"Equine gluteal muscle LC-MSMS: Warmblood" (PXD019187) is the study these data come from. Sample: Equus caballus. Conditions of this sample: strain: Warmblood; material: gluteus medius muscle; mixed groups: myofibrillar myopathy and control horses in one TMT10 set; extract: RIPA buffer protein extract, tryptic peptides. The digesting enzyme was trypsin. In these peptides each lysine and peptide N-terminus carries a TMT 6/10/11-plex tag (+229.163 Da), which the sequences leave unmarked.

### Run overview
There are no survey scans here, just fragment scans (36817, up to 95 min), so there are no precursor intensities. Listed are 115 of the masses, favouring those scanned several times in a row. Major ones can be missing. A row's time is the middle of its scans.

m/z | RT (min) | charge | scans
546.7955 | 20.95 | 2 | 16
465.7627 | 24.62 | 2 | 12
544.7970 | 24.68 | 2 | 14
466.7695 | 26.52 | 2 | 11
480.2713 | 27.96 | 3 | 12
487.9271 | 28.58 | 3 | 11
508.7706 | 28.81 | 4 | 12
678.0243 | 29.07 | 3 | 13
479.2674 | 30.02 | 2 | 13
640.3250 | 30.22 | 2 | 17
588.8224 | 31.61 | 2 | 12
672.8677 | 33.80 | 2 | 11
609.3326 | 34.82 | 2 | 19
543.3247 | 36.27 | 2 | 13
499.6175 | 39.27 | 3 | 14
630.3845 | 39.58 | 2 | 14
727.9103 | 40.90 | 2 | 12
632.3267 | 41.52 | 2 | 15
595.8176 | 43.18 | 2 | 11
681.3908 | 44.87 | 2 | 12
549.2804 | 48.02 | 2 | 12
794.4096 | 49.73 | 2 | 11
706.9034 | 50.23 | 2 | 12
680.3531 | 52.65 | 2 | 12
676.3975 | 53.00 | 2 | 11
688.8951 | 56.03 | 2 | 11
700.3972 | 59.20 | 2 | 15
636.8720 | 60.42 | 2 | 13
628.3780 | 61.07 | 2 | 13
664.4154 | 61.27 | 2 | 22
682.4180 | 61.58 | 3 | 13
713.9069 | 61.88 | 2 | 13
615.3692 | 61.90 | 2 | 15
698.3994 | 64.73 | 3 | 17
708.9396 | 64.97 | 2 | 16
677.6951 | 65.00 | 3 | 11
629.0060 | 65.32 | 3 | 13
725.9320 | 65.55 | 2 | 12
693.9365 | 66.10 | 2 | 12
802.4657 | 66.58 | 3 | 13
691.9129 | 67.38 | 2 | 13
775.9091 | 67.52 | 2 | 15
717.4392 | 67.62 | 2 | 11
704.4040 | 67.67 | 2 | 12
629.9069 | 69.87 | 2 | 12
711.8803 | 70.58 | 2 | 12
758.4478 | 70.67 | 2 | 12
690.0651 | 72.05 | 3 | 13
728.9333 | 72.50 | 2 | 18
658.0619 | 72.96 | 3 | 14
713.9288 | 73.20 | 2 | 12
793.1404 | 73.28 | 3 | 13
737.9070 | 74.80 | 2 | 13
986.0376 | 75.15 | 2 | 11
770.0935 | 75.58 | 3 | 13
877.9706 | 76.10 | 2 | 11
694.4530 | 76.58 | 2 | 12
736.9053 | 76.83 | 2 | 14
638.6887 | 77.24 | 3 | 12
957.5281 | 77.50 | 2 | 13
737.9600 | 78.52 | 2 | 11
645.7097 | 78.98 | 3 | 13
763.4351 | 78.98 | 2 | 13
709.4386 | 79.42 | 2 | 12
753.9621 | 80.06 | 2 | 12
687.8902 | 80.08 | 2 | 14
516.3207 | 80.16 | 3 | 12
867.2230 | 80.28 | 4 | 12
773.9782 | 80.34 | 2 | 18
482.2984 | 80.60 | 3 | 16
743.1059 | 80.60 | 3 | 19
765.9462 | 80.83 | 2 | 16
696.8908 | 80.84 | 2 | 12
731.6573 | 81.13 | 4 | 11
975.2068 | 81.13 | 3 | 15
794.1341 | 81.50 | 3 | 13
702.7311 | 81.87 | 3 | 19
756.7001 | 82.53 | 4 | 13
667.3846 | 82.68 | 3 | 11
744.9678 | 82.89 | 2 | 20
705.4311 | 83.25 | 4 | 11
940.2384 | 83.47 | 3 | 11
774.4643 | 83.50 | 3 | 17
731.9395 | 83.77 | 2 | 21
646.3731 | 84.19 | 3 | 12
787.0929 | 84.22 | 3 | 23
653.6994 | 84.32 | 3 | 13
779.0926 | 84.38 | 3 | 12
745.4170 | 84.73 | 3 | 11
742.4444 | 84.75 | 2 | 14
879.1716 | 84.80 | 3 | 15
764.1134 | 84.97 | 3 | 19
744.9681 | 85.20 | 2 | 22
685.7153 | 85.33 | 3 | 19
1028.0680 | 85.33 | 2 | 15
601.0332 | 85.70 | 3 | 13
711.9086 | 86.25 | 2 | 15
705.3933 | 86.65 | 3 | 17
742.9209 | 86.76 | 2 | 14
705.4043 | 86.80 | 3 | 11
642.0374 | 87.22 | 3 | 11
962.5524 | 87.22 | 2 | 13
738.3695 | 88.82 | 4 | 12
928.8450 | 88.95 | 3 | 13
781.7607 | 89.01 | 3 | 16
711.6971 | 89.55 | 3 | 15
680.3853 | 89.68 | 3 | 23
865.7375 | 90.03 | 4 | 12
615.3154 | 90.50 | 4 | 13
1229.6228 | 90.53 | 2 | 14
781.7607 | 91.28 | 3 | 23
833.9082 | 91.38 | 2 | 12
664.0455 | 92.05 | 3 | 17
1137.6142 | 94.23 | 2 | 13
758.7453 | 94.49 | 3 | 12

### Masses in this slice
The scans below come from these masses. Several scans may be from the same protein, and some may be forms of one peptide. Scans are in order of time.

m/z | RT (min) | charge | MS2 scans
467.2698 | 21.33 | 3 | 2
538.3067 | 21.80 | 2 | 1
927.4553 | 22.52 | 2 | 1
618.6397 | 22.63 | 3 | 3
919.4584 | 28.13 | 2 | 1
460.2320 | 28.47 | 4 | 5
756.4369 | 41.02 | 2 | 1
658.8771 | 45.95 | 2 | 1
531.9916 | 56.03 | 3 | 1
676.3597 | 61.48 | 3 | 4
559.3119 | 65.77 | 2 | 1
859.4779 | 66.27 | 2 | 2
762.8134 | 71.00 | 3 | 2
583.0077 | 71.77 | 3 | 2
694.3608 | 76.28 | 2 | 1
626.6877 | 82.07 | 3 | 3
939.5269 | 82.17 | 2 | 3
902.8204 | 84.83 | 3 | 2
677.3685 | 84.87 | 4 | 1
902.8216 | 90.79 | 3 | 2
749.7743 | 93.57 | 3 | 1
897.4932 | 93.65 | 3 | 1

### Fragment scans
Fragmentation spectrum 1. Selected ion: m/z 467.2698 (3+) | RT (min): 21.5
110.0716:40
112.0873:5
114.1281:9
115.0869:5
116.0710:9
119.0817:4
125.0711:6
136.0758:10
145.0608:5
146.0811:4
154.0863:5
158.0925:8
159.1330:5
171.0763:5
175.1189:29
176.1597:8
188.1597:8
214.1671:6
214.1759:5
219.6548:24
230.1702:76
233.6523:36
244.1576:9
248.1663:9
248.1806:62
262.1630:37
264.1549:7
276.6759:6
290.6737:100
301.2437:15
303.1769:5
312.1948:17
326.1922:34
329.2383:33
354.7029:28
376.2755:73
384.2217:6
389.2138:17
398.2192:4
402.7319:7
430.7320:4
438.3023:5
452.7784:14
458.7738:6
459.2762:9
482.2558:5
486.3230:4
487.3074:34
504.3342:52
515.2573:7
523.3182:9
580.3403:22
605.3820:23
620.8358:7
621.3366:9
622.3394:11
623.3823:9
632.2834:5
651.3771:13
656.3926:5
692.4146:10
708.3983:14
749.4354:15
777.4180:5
Interpreted peaks:
* 376.2755 = y(1) +K
* 504.3342 = y(2) +Q
* 605.3820 = y(3) +T
* 692.4146 = y(4) +S
* 749.4354 = y(5) +G
* 329.2383 = b(1) +V
* 233.6523 = b(2)(2+) +H
* 523.3182 = b(3) +G
* 262.1630 = b(3)(2+)
* 580.3403 = b(4) +G
* 290.6737 = b(4)(2+)
* 651.3771 = b(5) +A
* 326.1922 = b(5)(2+)
* 708.3983 = b(6) +G
* 354.7029 = b(6)(2+)
* 398.2192 = b(7)(2+) +S
* 486.3230 = y(2)-H2O
* 487.3074 = y(2)-NH3
* 244.1576 = y(2)-NH3(2+)
* 777.4180 = b(7)-H2O
* 389.2138 = b(7)-H2O(2+)
* 301.2437 = a(1)
* 438.3023 = a(2)
* 623.3823 = a(5)
* 145.0608 = int. GS
* 110.0716 = immonium H
* 230.1702 = whole tag
Best candidate: VHGGAGSTQK, probability 99%

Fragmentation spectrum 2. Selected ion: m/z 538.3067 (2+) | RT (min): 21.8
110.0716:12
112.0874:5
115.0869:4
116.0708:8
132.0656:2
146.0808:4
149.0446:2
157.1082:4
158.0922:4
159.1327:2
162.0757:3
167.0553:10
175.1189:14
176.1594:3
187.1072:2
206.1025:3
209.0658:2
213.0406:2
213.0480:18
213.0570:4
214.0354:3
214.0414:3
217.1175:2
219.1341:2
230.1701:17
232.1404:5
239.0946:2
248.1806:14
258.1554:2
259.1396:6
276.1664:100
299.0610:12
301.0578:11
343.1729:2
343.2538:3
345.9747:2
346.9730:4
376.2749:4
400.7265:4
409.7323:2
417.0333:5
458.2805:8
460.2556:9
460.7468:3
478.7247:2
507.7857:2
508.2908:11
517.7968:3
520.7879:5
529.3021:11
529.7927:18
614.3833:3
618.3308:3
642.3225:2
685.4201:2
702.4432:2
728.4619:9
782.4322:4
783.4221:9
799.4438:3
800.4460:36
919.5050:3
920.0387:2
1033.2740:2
Interpreted peaks:
* 175.1189 = y(1) +R
* 276.1664 = y(2) +T
* 618.3308 = y(5) +RAD
* 343.2538 = b(1) +I
* 458.2805 = b(2) +D
* 614.3833 = b(3) +R
* 685.4201 = b(4) +A
* 800.4460 = b(5) +D
* 400.7265 = b(5)(2+)
* 157.1082 = y(1)-H2O
* 158.0922 = y(1)-NH3
* 258.1554 = y(2)-H2O
* 259.1396 = y(2)-NH3
* 782.4322 = b(5)-H2O
* 783.4221 = b(5)-NH3
* 529.3021 = precursor-H2O(2+)
* 529.7927 = precursor-NH3(2+)
* 343.1729 = int. DRA
* 112.0874 = immonium R-NH3
* 230.1701 = whole tag
Best candidate: IDRADTR, probability 99%

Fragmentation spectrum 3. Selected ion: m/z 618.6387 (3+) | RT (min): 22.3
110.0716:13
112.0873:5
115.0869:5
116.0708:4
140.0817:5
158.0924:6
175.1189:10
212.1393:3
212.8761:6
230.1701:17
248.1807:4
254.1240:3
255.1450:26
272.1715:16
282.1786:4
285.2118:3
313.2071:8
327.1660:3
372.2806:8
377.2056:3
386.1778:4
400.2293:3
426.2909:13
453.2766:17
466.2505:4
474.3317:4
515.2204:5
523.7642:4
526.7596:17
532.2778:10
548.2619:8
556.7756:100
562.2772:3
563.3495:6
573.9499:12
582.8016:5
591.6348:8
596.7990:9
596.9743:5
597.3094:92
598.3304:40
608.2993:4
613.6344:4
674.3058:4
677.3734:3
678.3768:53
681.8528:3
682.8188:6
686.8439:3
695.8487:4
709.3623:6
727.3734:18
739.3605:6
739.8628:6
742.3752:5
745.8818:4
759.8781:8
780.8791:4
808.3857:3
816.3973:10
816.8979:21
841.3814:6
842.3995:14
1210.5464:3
Interpreted peaks:
* 175.1189 = y(1) +R
* 272.1715 = y(2) +P
* 400.2293 = y(3) +Q
* 598.3304 = y(5) +PT
* 727.3734 = y(6) +E
* 842.3995 = y(7) +D
* 556.7756 = y(9)(2+) +NR
* 682.8188 = y(11)(2+) +HD
* 739.3605 = y(12)(2+) +L
* 377.2056 = b(1) +M[+15.9949]
* 742.3752 = b(4) +LHD
* 158.0924 = y(1)-NH3
* 255.1450 = y(2)-NH3
* 709.3623 = y(6)-H2O
* 548.2619 = y(9)-NH3(2+)
* 1210.5464 = y(10)-NH3
* 674.3058 = y(11)-NH3(2+)
* 426.2909 = b(2)-CH4SO
* 563.3495 = b(3)-CH4SO
* 678.3768 = b(4)-CH4SO
* 597.3094 = precursor-CH4SO(3+)
* 327.1660 = int. PTQ
* 386.1778 = int. DNR
* 515.2204 = int. NRDE
* 110.0716 = immonium H
* 112.0873 = immonium R-NH3
* 230.1701 = whole tag
* 739.8628 = y(12)(2+)+i
Best candidate: M[+15.9949]LHDNRDEPTQPR, probability 99%

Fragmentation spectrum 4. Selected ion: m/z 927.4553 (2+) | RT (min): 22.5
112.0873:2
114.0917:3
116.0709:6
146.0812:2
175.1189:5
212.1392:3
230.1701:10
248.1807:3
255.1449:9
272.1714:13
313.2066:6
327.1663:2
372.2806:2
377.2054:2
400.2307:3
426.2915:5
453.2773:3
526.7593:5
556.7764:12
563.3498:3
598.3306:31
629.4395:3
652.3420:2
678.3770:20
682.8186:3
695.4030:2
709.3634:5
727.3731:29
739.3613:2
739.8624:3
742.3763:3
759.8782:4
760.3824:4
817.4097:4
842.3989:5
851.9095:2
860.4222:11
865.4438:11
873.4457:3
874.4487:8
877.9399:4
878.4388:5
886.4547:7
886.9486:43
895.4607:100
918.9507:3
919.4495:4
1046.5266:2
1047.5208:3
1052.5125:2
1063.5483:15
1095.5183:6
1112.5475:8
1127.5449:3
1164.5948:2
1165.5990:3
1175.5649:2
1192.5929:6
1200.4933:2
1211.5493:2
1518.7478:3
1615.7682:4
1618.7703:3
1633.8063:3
The same neutral mass as scan 3, at another charge and at about the same time. The peaks in common include that scan's y(2), y(3), y(5), y(6), y(7), y(9)(2+), y(11)(2+) and y(12)(2+).
Interpreted peaks:
* 175.1189 = y(1) +R
* 272.1714 = y(2) +P
* 400.2307 = y(3) +Q
* 598.3306 = y(5) +PT
* 727.3731 = y(6) +E
* 842.3989 = y(7) +D
* 1112.5475 = y(9) +NR
* 556.7764 = y(9)(2+)
* 682.8186 = y(11)(2+) +HD
* 739.3613 = y(12)(2+) +L
* 377.2054 = b(1) +M[+15.9949]
* 742.3763 = b(4) +LHD
* 1127.5449 = b(7) +NRD
* 255.1449 = y(2)-NH3
* 709.3634 = y(6)-H2O
* 1095.5183 = y(9)-NH3
* 426.2915 = b(2)-CH4SO
* 563.3498 = b(3)-CH4SO
* 678.3770 = b(4)-CH4SO
* 1063.5483 = b(7)-CH4SO
* 1192.5929 = b(8)-CH4SO
* 1518.7478 = b(11)-CH4SO
* 895.4607 = precursor-CH4SO(2+)
* 918.9507 = precursor-NH3(2+)
* 327.1663 = int. PTQ
* 112.0873 = immonium R-NH3
* 230.1701 = whole tag
* 739.8624 = y(12)(2+)+i
* 919.4495 = precursor-NH3(2+)+i
Best candidate: M[+15.9949]LHDNRDEPTQPR, probability 99%

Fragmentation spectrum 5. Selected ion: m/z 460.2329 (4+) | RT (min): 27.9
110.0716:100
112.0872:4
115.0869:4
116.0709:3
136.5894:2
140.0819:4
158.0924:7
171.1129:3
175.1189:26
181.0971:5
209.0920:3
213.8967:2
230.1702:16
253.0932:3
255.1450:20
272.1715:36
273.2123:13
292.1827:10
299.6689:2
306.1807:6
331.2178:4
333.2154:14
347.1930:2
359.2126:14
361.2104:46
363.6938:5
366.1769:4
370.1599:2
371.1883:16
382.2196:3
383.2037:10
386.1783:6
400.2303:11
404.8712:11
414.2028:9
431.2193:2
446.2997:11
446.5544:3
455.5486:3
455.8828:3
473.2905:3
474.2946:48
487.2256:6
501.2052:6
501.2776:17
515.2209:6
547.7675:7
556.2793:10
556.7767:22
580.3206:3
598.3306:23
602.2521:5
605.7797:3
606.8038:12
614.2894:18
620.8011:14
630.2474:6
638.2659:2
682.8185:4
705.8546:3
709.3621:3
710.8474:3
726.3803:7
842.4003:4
Against scan 3, the neutral mass is about 15.99 Da lighter. The peaks in common include that scan's y(1), y(2), y(3), y(5), y(7), y(9)(2+) and y(11)(2+). Shifted by that mass: scan 3's b(1) to 361.2104, b(4) to 726.3803.
Interpreted peaks:
* 175.1189 = y(1) +R
* 272.1715 = y(2) +P
* 136.5894 = y(2)(2+)
* 400.2303 = y(3) +Q
* 501.2776 = y(4) +T
* 598.3306 = y(5) +P
* 299.6689 = y(5)(2+)
* 842.4003 = y(7) +DE
* 556.7767 = y(9)(2+) +NR
* 614.2894 = y(10)(2+) +D
* 682.8185 = y(11)(2+) +H
* 455.5486 = y(11)(3+)
* 361.2104 = b(1) +M
* 474.2946 = b(2) +L
* 306.1807 = b(3)(2+) +H
* 726.3803 = b(4) +D
* 363.6938 = b(4)(2+)
* 556.2793 = b(7)(2+) +NRD
* 371.1883 = b(7)(3+)
* 620.8011 = b(8)(2+) +E
* 414.2028 = b(8)(3+)
* 446.5544 = b(9)(3+) +P
* 158.0924 = y(1)-NH3
* 255.1450 = y(2)-NH3
* 382.2196 = y(3)-H2O
* 383.2037 = y(3)-NH3
* 580.3206 = y(5)-H2O
* 709.3621 = y(6)-H2O
* 605.7797 = y(10)-NH3(2+)
* 547.7675 = b(7)-NH3(2+)
* 710.8474 = b(10)-H2O(2+)
* 333.2154 = a(1)
* 446.2997 = a(2)
* 253.0932 = int. HD
* 366.1769 = int. LHD
* 386.1783 = int. DNR
* 501.2052 = int. DNRD
* 515.2209 = int. NRDE
* 110.0716 = immonium H
* 112.0872 = immonium R-NH3
* 230.1702 = whole tag
* 455.8828 = y(11)(3+)+i
Best candidate: MLHDNRDEPTQPR, probability 99%

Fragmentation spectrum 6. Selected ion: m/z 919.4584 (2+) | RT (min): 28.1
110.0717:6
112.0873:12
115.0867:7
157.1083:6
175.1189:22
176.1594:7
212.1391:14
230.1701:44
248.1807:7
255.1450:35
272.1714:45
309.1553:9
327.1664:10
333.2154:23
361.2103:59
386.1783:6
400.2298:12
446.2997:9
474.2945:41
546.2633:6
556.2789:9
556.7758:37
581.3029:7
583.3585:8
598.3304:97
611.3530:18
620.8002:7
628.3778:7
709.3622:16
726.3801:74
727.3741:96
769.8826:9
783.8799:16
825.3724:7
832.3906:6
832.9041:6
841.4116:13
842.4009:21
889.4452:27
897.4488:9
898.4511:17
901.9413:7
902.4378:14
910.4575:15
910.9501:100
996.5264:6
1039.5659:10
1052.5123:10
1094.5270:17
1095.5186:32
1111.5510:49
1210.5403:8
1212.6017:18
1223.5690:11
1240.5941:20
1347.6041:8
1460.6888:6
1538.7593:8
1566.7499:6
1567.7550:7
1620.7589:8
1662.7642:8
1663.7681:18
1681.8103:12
Same neutral mass as scan 5, at another charge and at about the same time. Shared peaks include scan 5's b(7)(2+), b(8)(2+), y(1), y(2), y(3), y(5), y(7) and y(9)(2+).
Interpreted peaks:
* 175.1189 = y(1) +R
* 272.1714 = y(2) +P
* 400.2298 = y(3) +Q
* 598.3304 = y(5) +PT
* 727.3741 = y(6) +E
* 842.4009 = y(7) +D
* 556.7758 = y(9)(2+) +NR
* 361.2103 = b(1) +M
* 474.2945 = b(2) +L
* 611.3530 = b(3) +H
* 726.3801 = b(4) +D
* 996.5264 = b(6) +NR
* 1111.5510 = b(7) +D
* 556.2789 = b(7)(2+)
* 1240.5941 = b(8) +E
* 620.8002 = b(8)(2+)
* 1566.7499 = b(11) +PTQ
* 783.8799 = b(11)(2+)
* 157.1083 = y(1)-H2O
* 255.1450 = y(2)-NH3
* 581.3029 = y(5)-NH3
* 709.3622 = y(6)-H2O
* 825.3724 = y(7)-NH3
* 1095.5186 = y(9)-NH3
* 1210.5403 = y(10)-NH3
* 1347.6041 = y(11)-NH3
* 1460.6888 = y(12)-NH3
* 1094.5270 = b(7)-NH3
* 1223.5690 = b(8)-NH3
* 333.2154 = a(1)
* 446.2997 = a(2)
* 583.3585 = a(3)
* 1212.6017 = a(8)
* 1538.7593 = a(11)
* 910.4575 = precursor-H2O(2+)
* 910.9501 = precursor-NH3(2+)
* 309.1553 = int. PTQ-H2O
* 327.1664 = int. PTQ
* 386.1783 = int. DNR
* 110.0717 = immonium H
* 112.0873 = immonium R-NH3
* 230.1701 = whole tag
* 1567.7550 = b(11)+i
Best candidate: MLHDNRDEPTQPR, probability 99%

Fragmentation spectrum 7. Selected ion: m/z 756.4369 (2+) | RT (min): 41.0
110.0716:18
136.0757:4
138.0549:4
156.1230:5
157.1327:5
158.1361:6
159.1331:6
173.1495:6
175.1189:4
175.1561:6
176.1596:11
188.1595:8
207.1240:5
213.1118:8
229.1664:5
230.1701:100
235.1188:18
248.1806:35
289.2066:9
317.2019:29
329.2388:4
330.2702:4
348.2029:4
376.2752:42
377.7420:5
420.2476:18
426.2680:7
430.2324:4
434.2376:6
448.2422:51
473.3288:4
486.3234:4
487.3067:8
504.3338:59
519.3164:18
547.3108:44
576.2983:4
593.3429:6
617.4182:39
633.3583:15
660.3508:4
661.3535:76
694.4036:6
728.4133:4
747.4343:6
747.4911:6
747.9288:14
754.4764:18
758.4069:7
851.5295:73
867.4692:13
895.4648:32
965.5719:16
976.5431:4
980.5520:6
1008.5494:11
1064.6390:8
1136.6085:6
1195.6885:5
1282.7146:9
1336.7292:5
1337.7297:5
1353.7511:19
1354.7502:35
Interpreted peaks:
* 376.2752 = y(1) +K
* 504.3338 = y(2) +Q
* 617.4182 = y(3) +I
* 754.4764 = y(4) +H
* 377.7420 = y(4)(2+)
* 851.5295 = y(5) +P
* 426.2680 = y(5)(2+)
* 965.5719 = y(6) +N
* 1064.6390 = y(7) +V
* 1195.6885 = y(8) +M
* 317.2019 = b(1) +S
* 448.2422 = b(2) +M
* 547.3108 = b(3) +V
* 661.3535 = b(4) +N
* 758.4069 = b(5) +P
* 895.4648 = b(6) +H
* 1008.5494 = b(7) +I
* 1136.6085 = b(8) +Q
* 486.3234 = y(2)-H2O
* 487.3067 = y(2)-NH3
* 430.2324 = b(2)-H2O
* 289.2066 = a(1)
* 420.2476 = a(2)
* 519.3164 = a(3)
* 633.3583 = a(4)
* 867.4692 = a(6)
* 980.5520 = a(7)
* 747.4343 = precursor-H2O(2+)
* 747.9288 = precursor-NH3(2+)
* 207.1240 = int. PH-CO
* 235.1188 = int. PH
* 348.2029 = int. PHI
* 110.0716 = immonium H
* 230.1701 = whole tag
Best candidate: SMVNPHIQK, probability 99%

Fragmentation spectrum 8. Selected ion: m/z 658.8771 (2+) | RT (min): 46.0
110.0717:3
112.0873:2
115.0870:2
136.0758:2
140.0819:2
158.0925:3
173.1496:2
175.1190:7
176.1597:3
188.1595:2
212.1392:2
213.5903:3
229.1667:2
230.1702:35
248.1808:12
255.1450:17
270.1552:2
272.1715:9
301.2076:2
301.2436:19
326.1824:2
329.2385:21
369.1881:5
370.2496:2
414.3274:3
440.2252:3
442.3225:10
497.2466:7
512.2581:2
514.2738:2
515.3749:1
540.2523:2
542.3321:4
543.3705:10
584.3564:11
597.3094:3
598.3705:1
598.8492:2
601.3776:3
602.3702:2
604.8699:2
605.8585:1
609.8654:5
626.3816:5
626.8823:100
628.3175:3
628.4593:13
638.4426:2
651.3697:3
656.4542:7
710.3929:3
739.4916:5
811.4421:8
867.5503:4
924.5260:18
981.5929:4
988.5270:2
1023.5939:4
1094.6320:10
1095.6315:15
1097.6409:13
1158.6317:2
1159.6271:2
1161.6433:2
Interpreted peaks:
* 175.1190 = y(1) +R
* 272.1715 = y(2) +P
* 326.1824 = y(5)(2+) +HLE
* 988.5270 = y(8) +LHS
* 329.2385 = b(1) +V
* 442.3225 = b(2) +L
* 158.0925 = y(1)-NH3
* 255.1450 = y(2)-NH3
* 301.2436 = a(1)
* 414.3274 = a(2)
* 110.0717 = immonium H
* 112.0873 = immonium R-NH3
* 230.1702 = whole tag
Best candidate: VLHSHLEPR, probability 99%

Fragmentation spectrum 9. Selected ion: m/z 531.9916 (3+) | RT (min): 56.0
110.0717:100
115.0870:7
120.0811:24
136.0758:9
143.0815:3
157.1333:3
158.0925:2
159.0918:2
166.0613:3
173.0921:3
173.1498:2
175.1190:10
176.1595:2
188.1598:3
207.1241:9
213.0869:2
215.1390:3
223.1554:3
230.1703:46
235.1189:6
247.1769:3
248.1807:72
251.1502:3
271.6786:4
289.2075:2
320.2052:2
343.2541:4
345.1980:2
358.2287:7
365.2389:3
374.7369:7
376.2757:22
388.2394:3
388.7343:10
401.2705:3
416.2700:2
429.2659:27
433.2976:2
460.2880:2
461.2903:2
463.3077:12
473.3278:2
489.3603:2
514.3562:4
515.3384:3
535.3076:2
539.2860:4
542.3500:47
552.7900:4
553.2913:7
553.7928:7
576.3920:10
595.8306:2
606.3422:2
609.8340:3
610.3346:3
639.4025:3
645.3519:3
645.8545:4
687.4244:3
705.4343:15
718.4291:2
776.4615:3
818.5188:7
Interpreted peaks:
* 376.2757 = y(1) +K
* 463.3077 = y(2) +S
* 576.3920 = y(3) +L
* 705.4343 = y(4) +E
* 818.5188 = y(5) +I
* 358.2287 = b(1) +Q
* 429.2659 = b(2) +A
* 542.3500 = b(3) +L
* 639.4025 = b(4) +P
* 776.4615 = b(5) +H
* 388.7343 = b(5)(2+)
* 223.1554 = y(2)-H2O(2+)
* 687.4244 = y(4)-H2O
* 401.2705 = a(2)
* 514.3562 = a(3)
* 207.1241 = int. PH-CO
* 235.1189 = int. PH
* 251.1502 = int. HI
* 461.2903 = int. LPHI
* 110.0717 = immonium H
* 230.1703 = whole tag
Best candidate: QALPHIELSK, probability 99%

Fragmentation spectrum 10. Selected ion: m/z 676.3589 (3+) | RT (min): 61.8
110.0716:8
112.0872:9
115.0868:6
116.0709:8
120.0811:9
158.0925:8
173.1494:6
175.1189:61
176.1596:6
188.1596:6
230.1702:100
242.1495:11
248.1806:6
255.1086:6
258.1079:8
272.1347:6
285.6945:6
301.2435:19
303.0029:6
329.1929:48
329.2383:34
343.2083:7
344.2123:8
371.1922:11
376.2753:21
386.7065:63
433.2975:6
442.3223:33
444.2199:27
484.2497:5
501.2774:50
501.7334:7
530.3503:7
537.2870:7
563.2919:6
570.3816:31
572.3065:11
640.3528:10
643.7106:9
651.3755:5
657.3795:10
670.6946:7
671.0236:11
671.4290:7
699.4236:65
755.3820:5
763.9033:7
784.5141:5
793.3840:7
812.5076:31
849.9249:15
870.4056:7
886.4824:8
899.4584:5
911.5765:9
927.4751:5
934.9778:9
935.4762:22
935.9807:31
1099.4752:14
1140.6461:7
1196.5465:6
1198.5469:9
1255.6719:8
Interpreted peaks:
* 175.1189 = y(1) +R
* 501.2774 = y(5)
* 657.3795 = y(6) +R
* 329.1929 = y(6)(2+)
* 386.7065 = y(7)(2+) +D
* 444.2199 = y(8)(2+) +D
* 501.7334 = y(9)(2+) +D
* 793.3840 = y(14)(2+)
* 849.9249 = y(15)(2+) +L
* 329.2383 = b(1) +V
* 442.3223 = b(2) +L
* 570.3816 = b(3) +Q
* 699.4236 = b(4) +E
* 812.5076 = b(5) +L
* 911.5765 = b(6) +V
* 1140.6461 = b(8) +ND
* 1255.6719 = b(9) +D
* 763.9033 = b(11)(2+) +DR
* 158.0925 = y(1)-NH3
* 484.2497 = y(5)-NH3
* 640.3528 = y(6)-NH3
* 755.3820 = y(7)-NH3
* 870.4056 = y(8)-NH3
* 1099.4752 = y(10)-NH3
* 1198.5469 = y(11)-NH3
* 301.2435 = a(1)
* 671.4290 = a(4)
* 784.5141 = a(5)
* 242.1495 = int. LQ
* 258.1079 = int. QE
* 272.1347 = int. DR
* 371.1922 = int. LQE
* 112.0872 = immonium R-NH3
* 230.1702 = whole tag
Best candidate: VLQELVNDDDRPAGTR, probability 99%

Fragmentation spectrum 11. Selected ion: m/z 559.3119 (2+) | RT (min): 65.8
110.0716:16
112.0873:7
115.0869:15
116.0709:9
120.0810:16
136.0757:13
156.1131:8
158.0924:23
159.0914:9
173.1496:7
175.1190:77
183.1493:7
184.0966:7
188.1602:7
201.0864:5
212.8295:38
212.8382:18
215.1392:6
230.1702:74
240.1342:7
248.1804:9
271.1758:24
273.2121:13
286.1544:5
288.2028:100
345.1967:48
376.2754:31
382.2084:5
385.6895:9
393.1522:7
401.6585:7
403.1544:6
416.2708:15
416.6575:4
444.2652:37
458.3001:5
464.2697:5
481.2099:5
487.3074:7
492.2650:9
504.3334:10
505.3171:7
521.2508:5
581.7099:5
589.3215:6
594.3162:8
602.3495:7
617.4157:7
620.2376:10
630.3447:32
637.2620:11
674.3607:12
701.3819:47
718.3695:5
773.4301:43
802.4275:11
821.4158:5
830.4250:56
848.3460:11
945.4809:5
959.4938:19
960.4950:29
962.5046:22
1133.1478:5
Interpreted peaks:
* 175.1190 = y(1) +R
* 288.2028 = y(2) +L
* 674.3607 = y(5) +WAE
* 773.4301 = y(6) +V
* 345.1967 = b(1) +D
* 444.2652 = b(2) +V
* 630.3447 = b(3) +W
* 701.3819 = b(4) +A
* 830.4250 = b(5) +E
* 158.0924 = y(1)-NH3
* 271.1758 = y(2)-NH3
* 416.2708 = a(2)
* 602.3495 = a(3)
* 802.4275 = a(5)
* 201.0864 = int. AE
* 286.1544 = int. VW
* 112.0873 = immonium R-NH3
* 159.0914 = immonium W
* 230.1702 = whole tag
Best candidate: DVWAELR, probability 90%

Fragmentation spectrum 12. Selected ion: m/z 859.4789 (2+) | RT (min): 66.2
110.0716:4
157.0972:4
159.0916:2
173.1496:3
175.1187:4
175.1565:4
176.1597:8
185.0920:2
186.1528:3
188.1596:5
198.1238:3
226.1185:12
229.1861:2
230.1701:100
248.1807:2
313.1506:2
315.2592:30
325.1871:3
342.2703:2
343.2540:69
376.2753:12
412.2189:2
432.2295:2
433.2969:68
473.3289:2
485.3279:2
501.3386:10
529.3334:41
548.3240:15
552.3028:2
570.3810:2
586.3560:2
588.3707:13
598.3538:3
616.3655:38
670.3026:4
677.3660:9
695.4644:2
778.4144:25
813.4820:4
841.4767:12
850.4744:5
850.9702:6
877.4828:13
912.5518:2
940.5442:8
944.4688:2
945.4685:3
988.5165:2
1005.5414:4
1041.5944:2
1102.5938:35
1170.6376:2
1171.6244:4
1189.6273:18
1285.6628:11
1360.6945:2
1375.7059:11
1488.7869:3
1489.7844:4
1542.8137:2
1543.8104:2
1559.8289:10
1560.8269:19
Interpreted peaks:
* 376.2753 = y(1) +K
* 433.2969 = y(2) +G
* 548.3240 = y(3) +D
* 677.3660 = y(4) +E
* 778.4144 = y(5) +T
* 877.4828 = y(6) +V
* 1005.5414 = y(7) +Q
* 1102.5938 = y(8) +P
* 1189.6273 = y(9) +S
* 1375.7059 = y(10) +W
* 343.2540 = b(1) +L
* 529.3334 = b(2) +W
* 616.3655 = b(3) +S
* 841.4767 = b(5) +PQ
* 940.5442 = b(6) +V
* 1041.5944 = b(7) +T
* 1170.6376 = b(8) +E
* 1285.6628 = b(9) +D
* 988.5165 = y(7)-NH3
* 1171.6244 = y(9)-H2O
* 598.3538 = b(3)-H2O
* 315.2592 = a(1)
* 501.3386 = a(2)
* 588.3707 = a(3)
* 813.4820 = a(5)
* 912.5518 = a(6)
* 850.4744 = precursor-H2O(2+)
* 850.9702 = precursor-NH3(2+)
* 157.0972 = int. SP-CO
* 185.0920 = int. SP
* 198.1238 = int. PQ-CO
* 226.1185 = int. PQ
* 313.1506 = int. SPQ
* 325.1871 = int. PQV
* 412.2189 = int. SPQV
* 670.3026 = int. PQVTED
* 159.0916 = immonium W
* 230.1701 = whole tag
Best candidate: LWSPQVTEDGK, probability 99%

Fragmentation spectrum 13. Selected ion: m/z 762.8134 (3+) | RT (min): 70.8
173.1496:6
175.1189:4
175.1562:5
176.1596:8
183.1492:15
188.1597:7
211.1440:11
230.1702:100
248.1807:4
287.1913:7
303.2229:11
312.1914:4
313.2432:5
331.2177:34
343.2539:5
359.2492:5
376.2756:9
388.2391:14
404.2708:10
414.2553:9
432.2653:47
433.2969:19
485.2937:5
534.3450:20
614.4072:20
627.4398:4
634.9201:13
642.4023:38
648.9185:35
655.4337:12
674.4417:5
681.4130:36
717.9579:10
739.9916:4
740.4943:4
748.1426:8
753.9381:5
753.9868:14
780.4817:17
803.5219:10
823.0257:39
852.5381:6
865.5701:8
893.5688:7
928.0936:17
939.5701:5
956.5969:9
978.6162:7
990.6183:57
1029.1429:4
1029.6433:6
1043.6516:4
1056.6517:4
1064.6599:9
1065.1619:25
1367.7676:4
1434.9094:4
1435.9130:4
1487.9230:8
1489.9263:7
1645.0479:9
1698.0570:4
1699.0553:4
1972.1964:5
Interpreted peaks:
* 376.2756 = y(1) +K
* 433.2969 = y(2) +G
* 534.3450 = y(3) +T
* 681.4130 = y(4) +F
* 780.4817 = y(5) +V
* 893.5688 = y(6) +L
* 990.6183 = y(7) +P
* 674.4417 = y(8)(2+) +K
* 1434.9094 = y(9) +S
* 717.9579 = y(9)(2+)
* 1645.0479 = y(11) +PI
* 823.0257 = y(11)(2+)
* 928.0936 = y(13)(2+) +PI
* 978.6162 = y(14)(2+) +T
* 331.2177 = b(1) +T
* 432.2653 = b(2) +T
* 642.4023 = b(4) +PI
* 852.5381 = b(6) +PI
* 939.5701 = b(7) +S
* 648.9185 = b(8)(2+) +K
* 753.9868 = b(10)(2+) +PL
* 803.5219 = b(11)(2+) +V
* 359.2492 = y(1)-NH3
* 414.2553 = b(2)-H2O
* 1489.9263 = b(10)-NH3
* 303.2229 = a(1)
* 404.2708 = a(2)
* 614.4072 = a(4)
* 183.1492 = int. PI-CO
* 211.1440 = int. PI
* 312.1914 = int. TPI
* 655.4337 = int. PISK
* 865.5701 = int. PIPISK
* 230.1702 = whole tag
* 1435.9130 = y(9)+i
Best candidate: TTPIPISKPLVFTGK, probability 99%

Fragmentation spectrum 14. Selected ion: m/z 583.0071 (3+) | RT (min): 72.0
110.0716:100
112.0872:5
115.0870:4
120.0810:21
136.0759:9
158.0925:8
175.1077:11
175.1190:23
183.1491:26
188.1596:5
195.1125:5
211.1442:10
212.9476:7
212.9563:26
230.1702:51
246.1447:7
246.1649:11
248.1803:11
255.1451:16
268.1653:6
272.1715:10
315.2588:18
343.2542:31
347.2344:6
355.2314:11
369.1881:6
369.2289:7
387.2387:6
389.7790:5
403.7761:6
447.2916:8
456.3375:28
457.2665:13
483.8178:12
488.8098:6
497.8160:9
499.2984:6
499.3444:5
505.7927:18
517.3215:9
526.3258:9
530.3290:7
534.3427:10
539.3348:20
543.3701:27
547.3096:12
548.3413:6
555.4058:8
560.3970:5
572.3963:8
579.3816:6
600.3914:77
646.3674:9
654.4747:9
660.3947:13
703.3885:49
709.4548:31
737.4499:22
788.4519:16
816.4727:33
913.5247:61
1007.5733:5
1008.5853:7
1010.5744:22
Interpreted peaks:
* 175.1190 = y(1) +R
* 272.1715 = y(2) +P
* 499.2984 = y(4) +LN
* 646.3674 = y(5) +F
* 703.3885 = y(6) +G
* 816.4727 = y(7) +L
* 913.5247 = y(8) +P
* 457.2665 = y(8)(2+)
* 1010.5744 = y(9) +P
* 505.7927 = y(9)(2+)
* 343.2542 = b(1) +I
* 456.3375 = b(2) +L
* 543.3701 = b(3) +S
* 600.3914 = b(4) +G
* 737.4499 = b(5) +H
* 369.2289 = b(5)(2+)
* 158.0925 = y(1)-NH3
* 255.1451 = y(2)-NH3
* 369.1881 = y(3)-NH3
* 315.2588 = a(1)
* 572.3963 = a(4)
* 709.4548 = a(5)
* 183.1491 = int. PL-CO
* 195.1125 = int. PP
* 211.1442 = int. PL
* 268.1653 = int. PLG
* 110.0716 = immonium H
* 112.0872 = immonium R-NH3
* 120.0810 = immonium F
* 230.1702 = whole tag
Best candidate: ILSGHPPLGFLNPR, probability 99%

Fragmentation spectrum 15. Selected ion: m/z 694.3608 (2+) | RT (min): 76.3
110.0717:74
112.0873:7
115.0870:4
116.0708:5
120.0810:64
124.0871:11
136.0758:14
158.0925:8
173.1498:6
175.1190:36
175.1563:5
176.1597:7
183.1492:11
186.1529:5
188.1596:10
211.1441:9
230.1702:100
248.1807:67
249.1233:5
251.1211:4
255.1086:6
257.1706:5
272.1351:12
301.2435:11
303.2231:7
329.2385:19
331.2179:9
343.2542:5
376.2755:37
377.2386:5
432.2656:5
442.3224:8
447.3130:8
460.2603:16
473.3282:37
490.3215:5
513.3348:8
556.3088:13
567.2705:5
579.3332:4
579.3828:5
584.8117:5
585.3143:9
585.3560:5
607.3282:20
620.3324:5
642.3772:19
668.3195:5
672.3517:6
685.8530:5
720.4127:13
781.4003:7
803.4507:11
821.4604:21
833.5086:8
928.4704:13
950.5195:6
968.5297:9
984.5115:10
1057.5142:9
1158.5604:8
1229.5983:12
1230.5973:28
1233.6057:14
Interpreted peaks:
* 175.1190 = y(1) +R
* 567.2705 = y(4) +FMN
* 668.3195 = y(5) +T
* 781.4003 = y(6) +L
* 928.4704 = y(7) +F
* 1057.5142 = y(8) +E
* 331.2179 = b(1) +T
* 460.2603 = b(2) +E
* 607.3282 = b(3) +F
* 720.4127 = b(4) +L
* 821.4604 = b(5) +T
* 968.5297 = b(6) +F
* 158.0925 = y(1)-NH3
* 272.1351 = y(2)-NH3
* 803.4507 = b(5)-H2O
* 950.5195 = b(6)-H2O
* 303.2231 = a(1)
* 432.2656 = a(2)
* 579.3332 = a(3)
* 685.8530 = precursor-NH3(2+)
* 112.0873 = immonium R-NH3
* 120.0810 = immonium F
* 230.1702 = whole tag
Best candidate: TEFLTFMNR, probability 99%

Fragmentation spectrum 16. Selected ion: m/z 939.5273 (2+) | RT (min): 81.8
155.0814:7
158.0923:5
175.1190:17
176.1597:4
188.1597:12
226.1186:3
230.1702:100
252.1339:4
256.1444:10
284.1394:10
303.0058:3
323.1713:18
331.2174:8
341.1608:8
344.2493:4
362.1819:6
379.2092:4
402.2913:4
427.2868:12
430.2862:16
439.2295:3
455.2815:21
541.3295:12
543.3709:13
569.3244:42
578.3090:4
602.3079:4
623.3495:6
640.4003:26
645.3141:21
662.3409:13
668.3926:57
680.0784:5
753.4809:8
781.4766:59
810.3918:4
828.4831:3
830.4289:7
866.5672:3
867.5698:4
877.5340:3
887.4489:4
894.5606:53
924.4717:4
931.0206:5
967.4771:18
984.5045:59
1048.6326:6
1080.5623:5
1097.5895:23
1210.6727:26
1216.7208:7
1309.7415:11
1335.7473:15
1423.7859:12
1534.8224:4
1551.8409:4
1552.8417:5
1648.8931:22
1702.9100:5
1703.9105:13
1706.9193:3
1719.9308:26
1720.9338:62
Interpreted peaks:
* 175.1190 = y(1) +R
* 379.2092 = y(3) +GF
* 662.3409 = y(5) +PW
* 830.4289 = y(7) +PA
* 887.4489 = y(8) +G
* 984.5045 = y(9) +P
* 1097.5895 = y(10) +L
* 1210.6727 = y(11) +I
* 1309.7415 = y(12) +V
* 1423.7859 = y(13) +N
* 1551.8409 = y(14) +Q
* 455.2815 = b(2) +PQ
* 569.3244 = b(3) +N
* 668.3926 = b(4) +V
* 781.4766 = b(5) +I
* 894.5606 = b(6) +L
* 1048.6326 = b(8) +PG
* 1216.7208 = b(10) +PA
* 158.0923 = y(1)-NH3
* 362.1819 = y(3)-NH3
* 645.3141 = y(5)-NH3
* 967.4771 = y(9)-NH3
* 1080.5623 = y(10)-NH3
* 1534.8224 = y(14)-NH3
* 877.5340 = b(6)-NH3
* 427.2868 = a(2)
* 541.3295 = a(3)
* 640.4003 = a(4)
* 753.4809 = a(5)
* 866.5672 = a(6)
* 931.0206 = precursor-NH3(2+)
* 155.0814 = int. PG
* 226.1186 = int. GPA
* 252.1339 = int. PGP
* 256.1444 = int. PW-CO
* 284.1394 = int. PW
* 323.1713 = int. PGPA
* 341.1608 = int. PWG
* 230.1702 = whole tag
* 1552.8417 = y(14)+i
Best candidate: PQNVILPGPAPWGFR, probability 99%

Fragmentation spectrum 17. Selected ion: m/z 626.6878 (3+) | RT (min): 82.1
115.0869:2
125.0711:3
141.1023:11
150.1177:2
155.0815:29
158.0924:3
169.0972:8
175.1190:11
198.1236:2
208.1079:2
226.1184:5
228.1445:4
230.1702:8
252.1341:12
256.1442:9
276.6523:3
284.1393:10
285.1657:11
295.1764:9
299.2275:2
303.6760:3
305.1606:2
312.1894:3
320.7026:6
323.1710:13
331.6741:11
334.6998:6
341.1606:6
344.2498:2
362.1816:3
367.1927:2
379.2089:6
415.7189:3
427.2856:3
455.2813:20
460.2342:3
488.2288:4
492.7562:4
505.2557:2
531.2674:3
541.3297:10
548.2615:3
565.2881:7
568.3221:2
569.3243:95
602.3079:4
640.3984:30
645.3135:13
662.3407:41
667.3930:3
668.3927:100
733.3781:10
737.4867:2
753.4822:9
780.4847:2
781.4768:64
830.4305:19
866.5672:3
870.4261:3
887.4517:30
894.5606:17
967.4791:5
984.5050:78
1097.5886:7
Same neutral mass as scan 16, in a different charge state and at about the same time. Shared peaks include scan 16's b(6), y(1), y(3), y(5), y(7), y(8), y(9) and y(10).
Interpreted peaks:
* 175.1190 = y(1) +R
* 379.2089 = y(3) +GF
* 565.2881 = y(4) +W
* 662.3407 = y(5) +P
* 331.6741 = y(5)(2+)
* 733.3781 = y(6) +A
* 367.1927 = y(6)(2+)
* 830.4305 = y(7) +P
* 415.7189 = y(7)(2+)
* 887.4517 = y(8) +G
* 984.5050 = y(9) +P
* 492.7562 = y(9)(2+)
* 1097.5886 = y(10) +L
* 455.2813 = b(2) +PQ
* 569.3243 = b(3) +N
* 668.3927 = b(4) +V
* 781.4768 = b(5) +I
* 894.5606 = b(6) +L
* 158.0924 = y(1)-NH3
* 305.1606 = y(2)-NH3
* 362.1816 = y(3)-NH3
* 548.2615 = y(4)-NH3
* 645.3135 = y(5)-NH3
* 870.4261 = y(8)-NH3
* 967.4791 = y(9)-NH3
* 299.2275 = a(1)
* 427.2856 = a(2)
* 541.3297 = a(3)
* 640.3984 = a(4)
* 753.4822 = a(5)
* 866.5672 = a(6)
* 141.1023 = int. PA-CO
* 155.0815 = int. PG
* 169.0972 = int. PA
* 226.1184 = int. GPA
* 252.1341 = int. PGP
* 256.1442 = int. PW-CO
* 284.1393 = int. PW
* 323.1710 = int. PGPA
* 341.1606 = int. PWG
* 488.2288 = int. PWGF
* 230.1702 = whole tag
Best candidate: PQNVILPGPAPWGFR, probability 99%

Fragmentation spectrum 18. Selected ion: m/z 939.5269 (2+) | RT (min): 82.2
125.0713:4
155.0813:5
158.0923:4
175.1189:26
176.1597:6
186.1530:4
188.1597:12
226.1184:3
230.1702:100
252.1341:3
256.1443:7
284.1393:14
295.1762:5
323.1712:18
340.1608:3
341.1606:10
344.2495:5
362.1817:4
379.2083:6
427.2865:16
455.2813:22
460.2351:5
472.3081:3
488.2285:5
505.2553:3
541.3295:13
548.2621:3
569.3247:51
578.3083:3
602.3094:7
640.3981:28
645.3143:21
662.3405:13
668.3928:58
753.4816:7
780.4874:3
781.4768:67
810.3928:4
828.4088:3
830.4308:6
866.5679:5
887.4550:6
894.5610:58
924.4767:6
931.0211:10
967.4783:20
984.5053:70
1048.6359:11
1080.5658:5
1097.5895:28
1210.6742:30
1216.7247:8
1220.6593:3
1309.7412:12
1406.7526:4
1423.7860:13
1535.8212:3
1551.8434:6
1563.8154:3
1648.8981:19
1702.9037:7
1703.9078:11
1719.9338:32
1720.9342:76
The same precursor as scan 16 and at about the same time. Shared peaks include scan 16's y(7), y(8), y(9), y(10), y(11), y(12), y(13) and y(14).
Interpreted peaks:
* 175.1189 = y(1) +R
* 379.2083 = y(3) +GF
* 662.3405 = y(5) +PW
* 830.4308 = y(7) +PA
* 887.4550 = y(8) +G
* 984.5053 = y(9) +P
* 1097.5895 = y(10) +L
* 1210.6742 = y(11) +I
* 1309.7412 = y(12) +V
* 1423.7860 = y(13) +N
* 1551.8434 = y(14) +Q
* 455.2813 = b(2) +PQ
* 569.3247 = b(3) +N
* 668.3928 = b(4) +V
* 781.4768 = b(5) +I
* 894.5610 = b(6) +L
* 1048.6359 = b(8) +PG
* 1216.7247 = b(10) +PA
* 158.0923 = y(1)-NH3
* 362.1817 = y(3)-NH3
* 548.2621 = y(4)-NH3
* 645.3143 = y(5)-NH3
* 967.4783 = y(9)-NH3
* 1080.5658 = y(10)-NH3
* 1406.7526 = y(13)-NH3
* 427.2865 = a(2)
* 541.3295 = a(3)
* 640.3981 = a(4)
* 753.4816 = a(5)
* 866.5679 = a(6)
* 931.0211 = precursor-NH3(2+)
* 155.0813 = int. PG
* 226.1184 = int. GPA
* 252.1341 = int. PGP
* 256.1443 = int. PW-CO
* 284.1393 = int. PW
* 323.1712 = int. PGPA
* 341.1606 = int. PWG
* 488.2285 = int. PWGF
* 230.1702 = whole tag
Best candidate: PQNVILPGPAPWGFR, probability 99%

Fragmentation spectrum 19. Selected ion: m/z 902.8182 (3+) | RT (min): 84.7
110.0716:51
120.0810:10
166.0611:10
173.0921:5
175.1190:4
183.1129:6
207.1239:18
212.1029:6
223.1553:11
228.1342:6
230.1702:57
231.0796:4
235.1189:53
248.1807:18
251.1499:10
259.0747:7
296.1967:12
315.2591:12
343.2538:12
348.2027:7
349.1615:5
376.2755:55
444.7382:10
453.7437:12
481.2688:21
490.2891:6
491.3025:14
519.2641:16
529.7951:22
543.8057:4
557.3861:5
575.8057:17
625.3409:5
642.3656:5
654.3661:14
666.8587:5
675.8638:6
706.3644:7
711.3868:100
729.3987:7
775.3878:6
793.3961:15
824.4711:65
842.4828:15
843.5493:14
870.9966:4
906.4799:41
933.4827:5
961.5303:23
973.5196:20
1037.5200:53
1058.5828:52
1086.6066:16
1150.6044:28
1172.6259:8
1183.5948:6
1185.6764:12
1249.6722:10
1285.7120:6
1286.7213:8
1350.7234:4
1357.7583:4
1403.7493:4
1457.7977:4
Interpreted peaks:
* 376.2755 = y(1) +K
* 491.3025 = y(2) +D
* 654.3661 = y(3) +Y
* 711.3868 = y(4) +G
* 824.4711 = y(5) +I
* 961.5303 = y(6) +H
* 481.2688 = y(6)(2+)
* 1058.5828 = y(7) +P
* 529.7951 = y(7)(2+)
* 1172.6259 = y(8) +N
* 1285.7120 = y(9) +L
* 1457.7977 = y(11) +TA
* 729.3987 = y(11)(2+)
* 343.2538 = b(1) +L
* 490.2891 = b(2) +M[+15.9949]
* 706.3644 = b(4) +SE
* 793.3961 = b(5) +S
* 906.4799 = b(6) +L
* 1037.5200 = b(7) +M
* 1150.6044 = b(8) +L
* 1249.6722 = b(9) +V
* 1350.7234 = b(10) +T
* 642.3656 = b(4)-CH4SO
* 775.3878 = b(5)-H2O
* 842.4828 = b(6)-CH4SO
* 973.5196 = b(7)-CH4SO
* 1086.6066 = b(8)-CH4SO
* 1185.6764 = b(9)-CH4SO
* 1286.7213 = b(10)-CH4SO
* 1357.7583 = b(11)-CH4SO
* 1403.7493 = b(11)-H2O
* 933.4827 = b(15)-NH3(2+)
* 315.2591 = a(1)
* 173.0921 = int. TA
* 207.1239 = int. PH-CO
* 212.1029 = int. NP
* 223.1553 = int. HI-CO
* 228.1342 = int. LN
* 235.1189 = int. PH
* 251.1499 = int. HI
* 348.2027 = int. PHI
* 349.1615 = int. NPH
* 110.0716 = immonium H
* 230.1702 = whole tag
Best candidate: LM[+15.9949]SESLMLVTALNPHIGYDK, probability 99%

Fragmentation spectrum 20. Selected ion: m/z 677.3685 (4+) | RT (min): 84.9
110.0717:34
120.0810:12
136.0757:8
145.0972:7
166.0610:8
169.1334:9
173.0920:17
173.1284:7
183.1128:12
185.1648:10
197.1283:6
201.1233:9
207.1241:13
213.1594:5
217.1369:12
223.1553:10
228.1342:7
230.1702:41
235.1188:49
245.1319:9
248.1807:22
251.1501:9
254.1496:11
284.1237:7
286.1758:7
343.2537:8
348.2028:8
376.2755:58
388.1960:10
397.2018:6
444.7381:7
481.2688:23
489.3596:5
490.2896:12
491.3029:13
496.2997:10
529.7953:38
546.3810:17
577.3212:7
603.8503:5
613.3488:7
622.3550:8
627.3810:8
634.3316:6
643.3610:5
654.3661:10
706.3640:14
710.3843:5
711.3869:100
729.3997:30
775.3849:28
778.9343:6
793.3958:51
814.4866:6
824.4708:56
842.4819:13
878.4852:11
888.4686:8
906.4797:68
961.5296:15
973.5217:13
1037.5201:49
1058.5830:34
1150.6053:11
The same neutral mass as scan 19, at another charge and at about the same time. Shared peaks include that scan's y(3), y(4), y(5), y(6), y(6)(2+), y(7), y(7)(2+) and y(11)(2+).
Interpreted peaks:
* 376.2755 = y(1) +K
* 491.3029 = y(2) +D
* 654.3661 = y(3) +Y
* 711.3869 = y(4) +G
* 824.4708 = y(5) +I
* 961.5296 = y(6) +H
* 481.2688 = y(6)(2+)
* 1058.5830 = y(7) +P
* 529.7953 = y(7)(2+)
* 643.3610 = y(9)(2+) +LN
* 729.3997 = y(11)(2+) +TA
* 778.9343 = y(12)(2+) +V
* 343.2537 = b(1) +L
* 490.2896 = b(2) +M[+15.9949]
* 577.3212 = b(3) +S
* 706.3640 = b(4) +E
* 793.3958 = b(5) +S
* 906.4797 = b(6) +L
* 1037.5201 = b(7) +M
* 1150.6053 = b(8) +L
* 775.3849 = b(5)-H2O
* 842.4819 = b(6)-CH4SO
* 888.4686 = b(6)-H2O
* 973.5217 = b(7)-CH4SO
* 878.4852 = a(6)
* 145.0972 = int. TA-CO
* 173.0920 = int. TA
* 173.1284 = int. SL-CO
* 183.1128 = int. SL-H2O
* 185.1648 = int. LV-CO
* 201.1233 = int. SL
* 207.1241 = int. PH-CO
* 213.1594 = int. LV
* 217.1369 = int. LM-CO
* 223.1553 = int. HI-CO
* 228.1342 = int. LN
* 235.1188 = int. PH
* 245.1319 = int. LM
* 251.1501 = int. HI
* 286.1758 = int. TAL
* 348.2028 = int. PHI
* 110.0717 = immonium H
* 136.0757 = immonium Y
* 230.1702 = whole tag
Best candidate: LM[+15.9949]SESLMLVTALNPHIGYDK, probability 99%

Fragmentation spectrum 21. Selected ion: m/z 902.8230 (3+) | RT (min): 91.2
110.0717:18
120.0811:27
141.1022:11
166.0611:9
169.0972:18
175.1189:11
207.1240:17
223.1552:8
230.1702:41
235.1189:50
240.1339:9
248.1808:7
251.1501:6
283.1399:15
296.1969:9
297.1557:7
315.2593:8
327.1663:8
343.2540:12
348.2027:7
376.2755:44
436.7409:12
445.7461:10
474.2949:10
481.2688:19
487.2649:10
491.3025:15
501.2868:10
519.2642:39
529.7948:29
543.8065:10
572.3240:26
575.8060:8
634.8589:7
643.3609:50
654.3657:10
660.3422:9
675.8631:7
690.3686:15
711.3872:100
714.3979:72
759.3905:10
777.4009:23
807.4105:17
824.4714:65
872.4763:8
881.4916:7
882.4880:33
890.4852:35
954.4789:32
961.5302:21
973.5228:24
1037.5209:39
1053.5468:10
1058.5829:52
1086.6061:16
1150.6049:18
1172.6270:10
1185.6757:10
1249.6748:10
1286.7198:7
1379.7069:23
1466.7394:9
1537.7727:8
Same neutral mass as scan 20, in a different charge state, but 6 min later. A modification may sit on another residue here, which would move the fragments between the two sites. Shared peaks include scan 20's y(3), y(4), y(5), y(6), y(6)(2+), y(7), y(7)(2+) and y(9)(2+).
Interpreted peaks:
* 376.2755 = y(1) +K
* 491.3025 = y(2) +D
* 654.3657 = y(3) +Y
* 711.3872 = y(4) +G
* 824.4714 = y(5) +I
* 961.5302 = y(6) +H
* 481.2688 = y(6)(2+)
* 1058.5829 = y(7) +P
* 529.7948 = y(7)(2+)
* 1172.6270 = y(8) +N
* 643.3609 = y(9)(2+) +L
* 343.2540 = b(1) +L
* 474.2949 = b(2) +M
* 690.3686 = b(4) +SE
* 777.4009 = b(5) +S
* 890.4852 = b(6) +L
* 1037.5209 = b(7) +M[+15.9949]
* 1150.6049 = b(8) +L
* 1249.6748 = b(9) +V
* 759.3905 = b(5)-H2O
* 872.4763 = b(6)-H2O
* 973.5228 = b(7)-CH4SO
* 1086.6061 = b(8)-CH4SO
* 1185.6757 = b(9)-CH4SO
* 1286.7198 = b(10)-CH4SO
* 315.2593 = a(1)
* 881.4916 = precursor-CH4SO(3+)
* 207.1240 = int. PH-CO
* 223.1552 = int. HI-CO
* 235.1189 = int. PH
* 251.1501 = int. HI
* 348.2027 = int. PHI
* 110.0717 = immonium H
* 230.1702 = whole tag
Best candidate: LMSESLM[+15.9949]LVTALNPHIGYDK, probability 99%

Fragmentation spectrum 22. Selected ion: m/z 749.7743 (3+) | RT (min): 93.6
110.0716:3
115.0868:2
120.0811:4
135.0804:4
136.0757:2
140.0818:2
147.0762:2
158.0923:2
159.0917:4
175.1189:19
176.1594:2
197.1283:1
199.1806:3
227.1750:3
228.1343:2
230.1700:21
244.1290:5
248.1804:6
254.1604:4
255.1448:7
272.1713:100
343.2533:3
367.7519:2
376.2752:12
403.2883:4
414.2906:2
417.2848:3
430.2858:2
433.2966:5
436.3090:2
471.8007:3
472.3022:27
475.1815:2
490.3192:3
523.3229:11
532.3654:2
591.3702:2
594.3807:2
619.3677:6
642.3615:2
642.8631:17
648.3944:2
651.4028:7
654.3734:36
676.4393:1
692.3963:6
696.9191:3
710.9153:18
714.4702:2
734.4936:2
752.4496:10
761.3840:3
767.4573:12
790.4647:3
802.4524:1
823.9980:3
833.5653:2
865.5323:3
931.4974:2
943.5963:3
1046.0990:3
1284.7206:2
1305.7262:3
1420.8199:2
Interpreted peaks:
* 175.1189 = y(1) +R
* 272.1713 = y(2) +P
* 734.4936 = b(2) +FK
* 367.7519 = b(2)(2+)
* 833.5653 = b(3) +V
* 417.2848 = b(3)(2+)
* 523.3229 = b(5)(2+) +PD
* 654.3734 = b(7)(2+) +FD
* 1420.8199 = b(8) +L
* 710.9153 = b(8)(2+)
* 767.4573 = b(9)(2+) +L
* 823.9980 = b(10)(2+) +L
* 158.0923 = y(1)-NH3
* 254.1604 = y(2)-H2O
* 255.1448 = y(2)-NH3
* 197.1283 = int. VP
* 199.1806 = int. LL-CO
* 227.1750 = int. LL
* 475.1815 = int. PDFD
* 120.0811 = immonium F
* 230.1700 = whole tag
Best candidate: FKVPDFDLLLLTDPR, probability 99%

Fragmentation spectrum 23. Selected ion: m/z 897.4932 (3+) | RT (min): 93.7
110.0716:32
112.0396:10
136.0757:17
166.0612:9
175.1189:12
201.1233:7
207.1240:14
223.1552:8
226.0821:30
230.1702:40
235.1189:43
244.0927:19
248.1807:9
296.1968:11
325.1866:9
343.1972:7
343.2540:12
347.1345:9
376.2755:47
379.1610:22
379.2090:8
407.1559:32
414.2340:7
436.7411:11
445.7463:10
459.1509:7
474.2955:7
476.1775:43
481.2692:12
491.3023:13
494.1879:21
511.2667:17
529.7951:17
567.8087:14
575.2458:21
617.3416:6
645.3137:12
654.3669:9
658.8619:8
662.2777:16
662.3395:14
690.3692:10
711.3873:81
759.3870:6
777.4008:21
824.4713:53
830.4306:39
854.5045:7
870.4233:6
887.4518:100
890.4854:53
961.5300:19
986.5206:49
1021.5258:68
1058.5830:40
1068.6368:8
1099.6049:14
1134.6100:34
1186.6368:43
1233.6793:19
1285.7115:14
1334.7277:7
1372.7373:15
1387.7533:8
Compared with scan 19, this peptide measures about 15.97 Da lighter. The peaks in common include that scan's y(3), y(4), y(5), y(6), y(6)(2+), y(7), y(7)(2+) and y(9). Shifted by that mass: that scan's b(6) to 890.4854, b(7) to 1021.5258, b(8) to 1134.6100, b(9) to 1233.6793, b(10) to 1334.7277.
Interpreted peaks:
* 376.2755 = y(1) +K
* 491.3023 = y(2) +D
* 654.3669 = y(3) +Y
* 711.3873 = y(4) +G
* 824.4713 = y(5) +I
* 961.5300 = y(6) +H
* 481.2692 = y(6)(2+)
* 1058.5830 = y(7) +P
* 529.7951 = y(7)(2+)
* 1285.7115 = y(9) +LN
* 343.2540 = b(1) +L
* 474.2955 = b(2) +M
* 690.3692 = b(4) +SE
* 777.4008 = b(5) +S
* 890.4854 = b(6) +L
* 1021.5258 = b(7) +M
* 1134.6100 = b(8) +L
* 1233.6793 = b(9) +V
* 1334.7277 = b(10) +T
* 759.3870 = b(5)-H2O
* 1387.7533 = b(11)-H2O
* 201.1233 = int. SL
* 207.1240 = int. PH-CO
* 235.1189 = int. PH
* 325.1866 = int. LNP
* 110.0716 = immonium H
* 136.0757 = immonium Y
* 230.1702 = whole tag
Best candidate: LMSESLMLVTALNPHIGYDK, probability 99%

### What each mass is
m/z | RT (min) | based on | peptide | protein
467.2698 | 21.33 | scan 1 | VHGGAGSTQK | PDLIM3
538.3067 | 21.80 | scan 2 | IDRADTR | PDLIM3
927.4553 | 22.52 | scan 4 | M[+15.9949]LHDNRDEPTQPR | PDLIM3
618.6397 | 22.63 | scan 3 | M[+15.9949]LHDNRDEPTQPR | PDLIM3
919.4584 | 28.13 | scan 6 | MLHDNRDEPTQPR | PDLIM3
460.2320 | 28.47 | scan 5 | MLHDNRDEPTQPR | PDLIM3
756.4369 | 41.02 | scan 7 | SMVNPHIQK | CDGSH iron sulfur domain-containing protein-like protein (K9K462)
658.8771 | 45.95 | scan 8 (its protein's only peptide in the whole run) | VLHSHLEPR | IFI44 (rests on one peptide)
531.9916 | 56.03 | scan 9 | QALPHIELSK | PALM2AKAP2
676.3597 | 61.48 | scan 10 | VLQELVNDDDRPAGTR | PDLIM3
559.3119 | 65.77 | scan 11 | DVWAELR | -
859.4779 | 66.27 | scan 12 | LWSPQVTEDGK | PDLIM3
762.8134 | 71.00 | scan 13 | TTPIPISKPLVFTGK | DBT
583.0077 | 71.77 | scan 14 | ILSGHPPLGFLNPR | TPP1
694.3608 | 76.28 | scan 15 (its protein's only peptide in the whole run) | TEFLTFMNR | S100A11 (rests on one peptide)
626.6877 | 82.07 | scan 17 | PQNVILPGPAPWGFR | PDLIM3
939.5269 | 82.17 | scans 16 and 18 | PQNVILPGPAPWGFR | PDLIM3
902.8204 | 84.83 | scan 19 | LM[+15.9949]SESLMLVTALNPHIGYDK | Fumarate hydratase, mitochondrial (A0A9L0TAV2)
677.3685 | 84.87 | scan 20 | LM[+15.9949]SESLMLVTALNPHIGYDK | Fumarate hydratase, mitochondrial (A0A9L0TAV2)
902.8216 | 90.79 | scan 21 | LMSESLM[+15.9949]LVTALNPHIGYDK | Fumarate hydratase, mitochondrial (A0A9L0TAV2)
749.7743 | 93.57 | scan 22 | FKVPDFDLLLLTDPR | MYOZ2
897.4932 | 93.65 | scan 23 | LMSESLMLVTALNPHIGYDK | Fumarate hydratase, mitochondrial (A0A9L0TAV2)

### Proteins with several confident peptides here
- Scans 1, 2, 3, 4, 5, 6, 10, 12, 16, 17 and 18: 6 peptides of PDZ and LIM domain protein 3 (PDLIM3, F6RZN9). These scans cover residues 2-16, 80-97, 148-160, 167-182 and 191-200 of its 274 residues.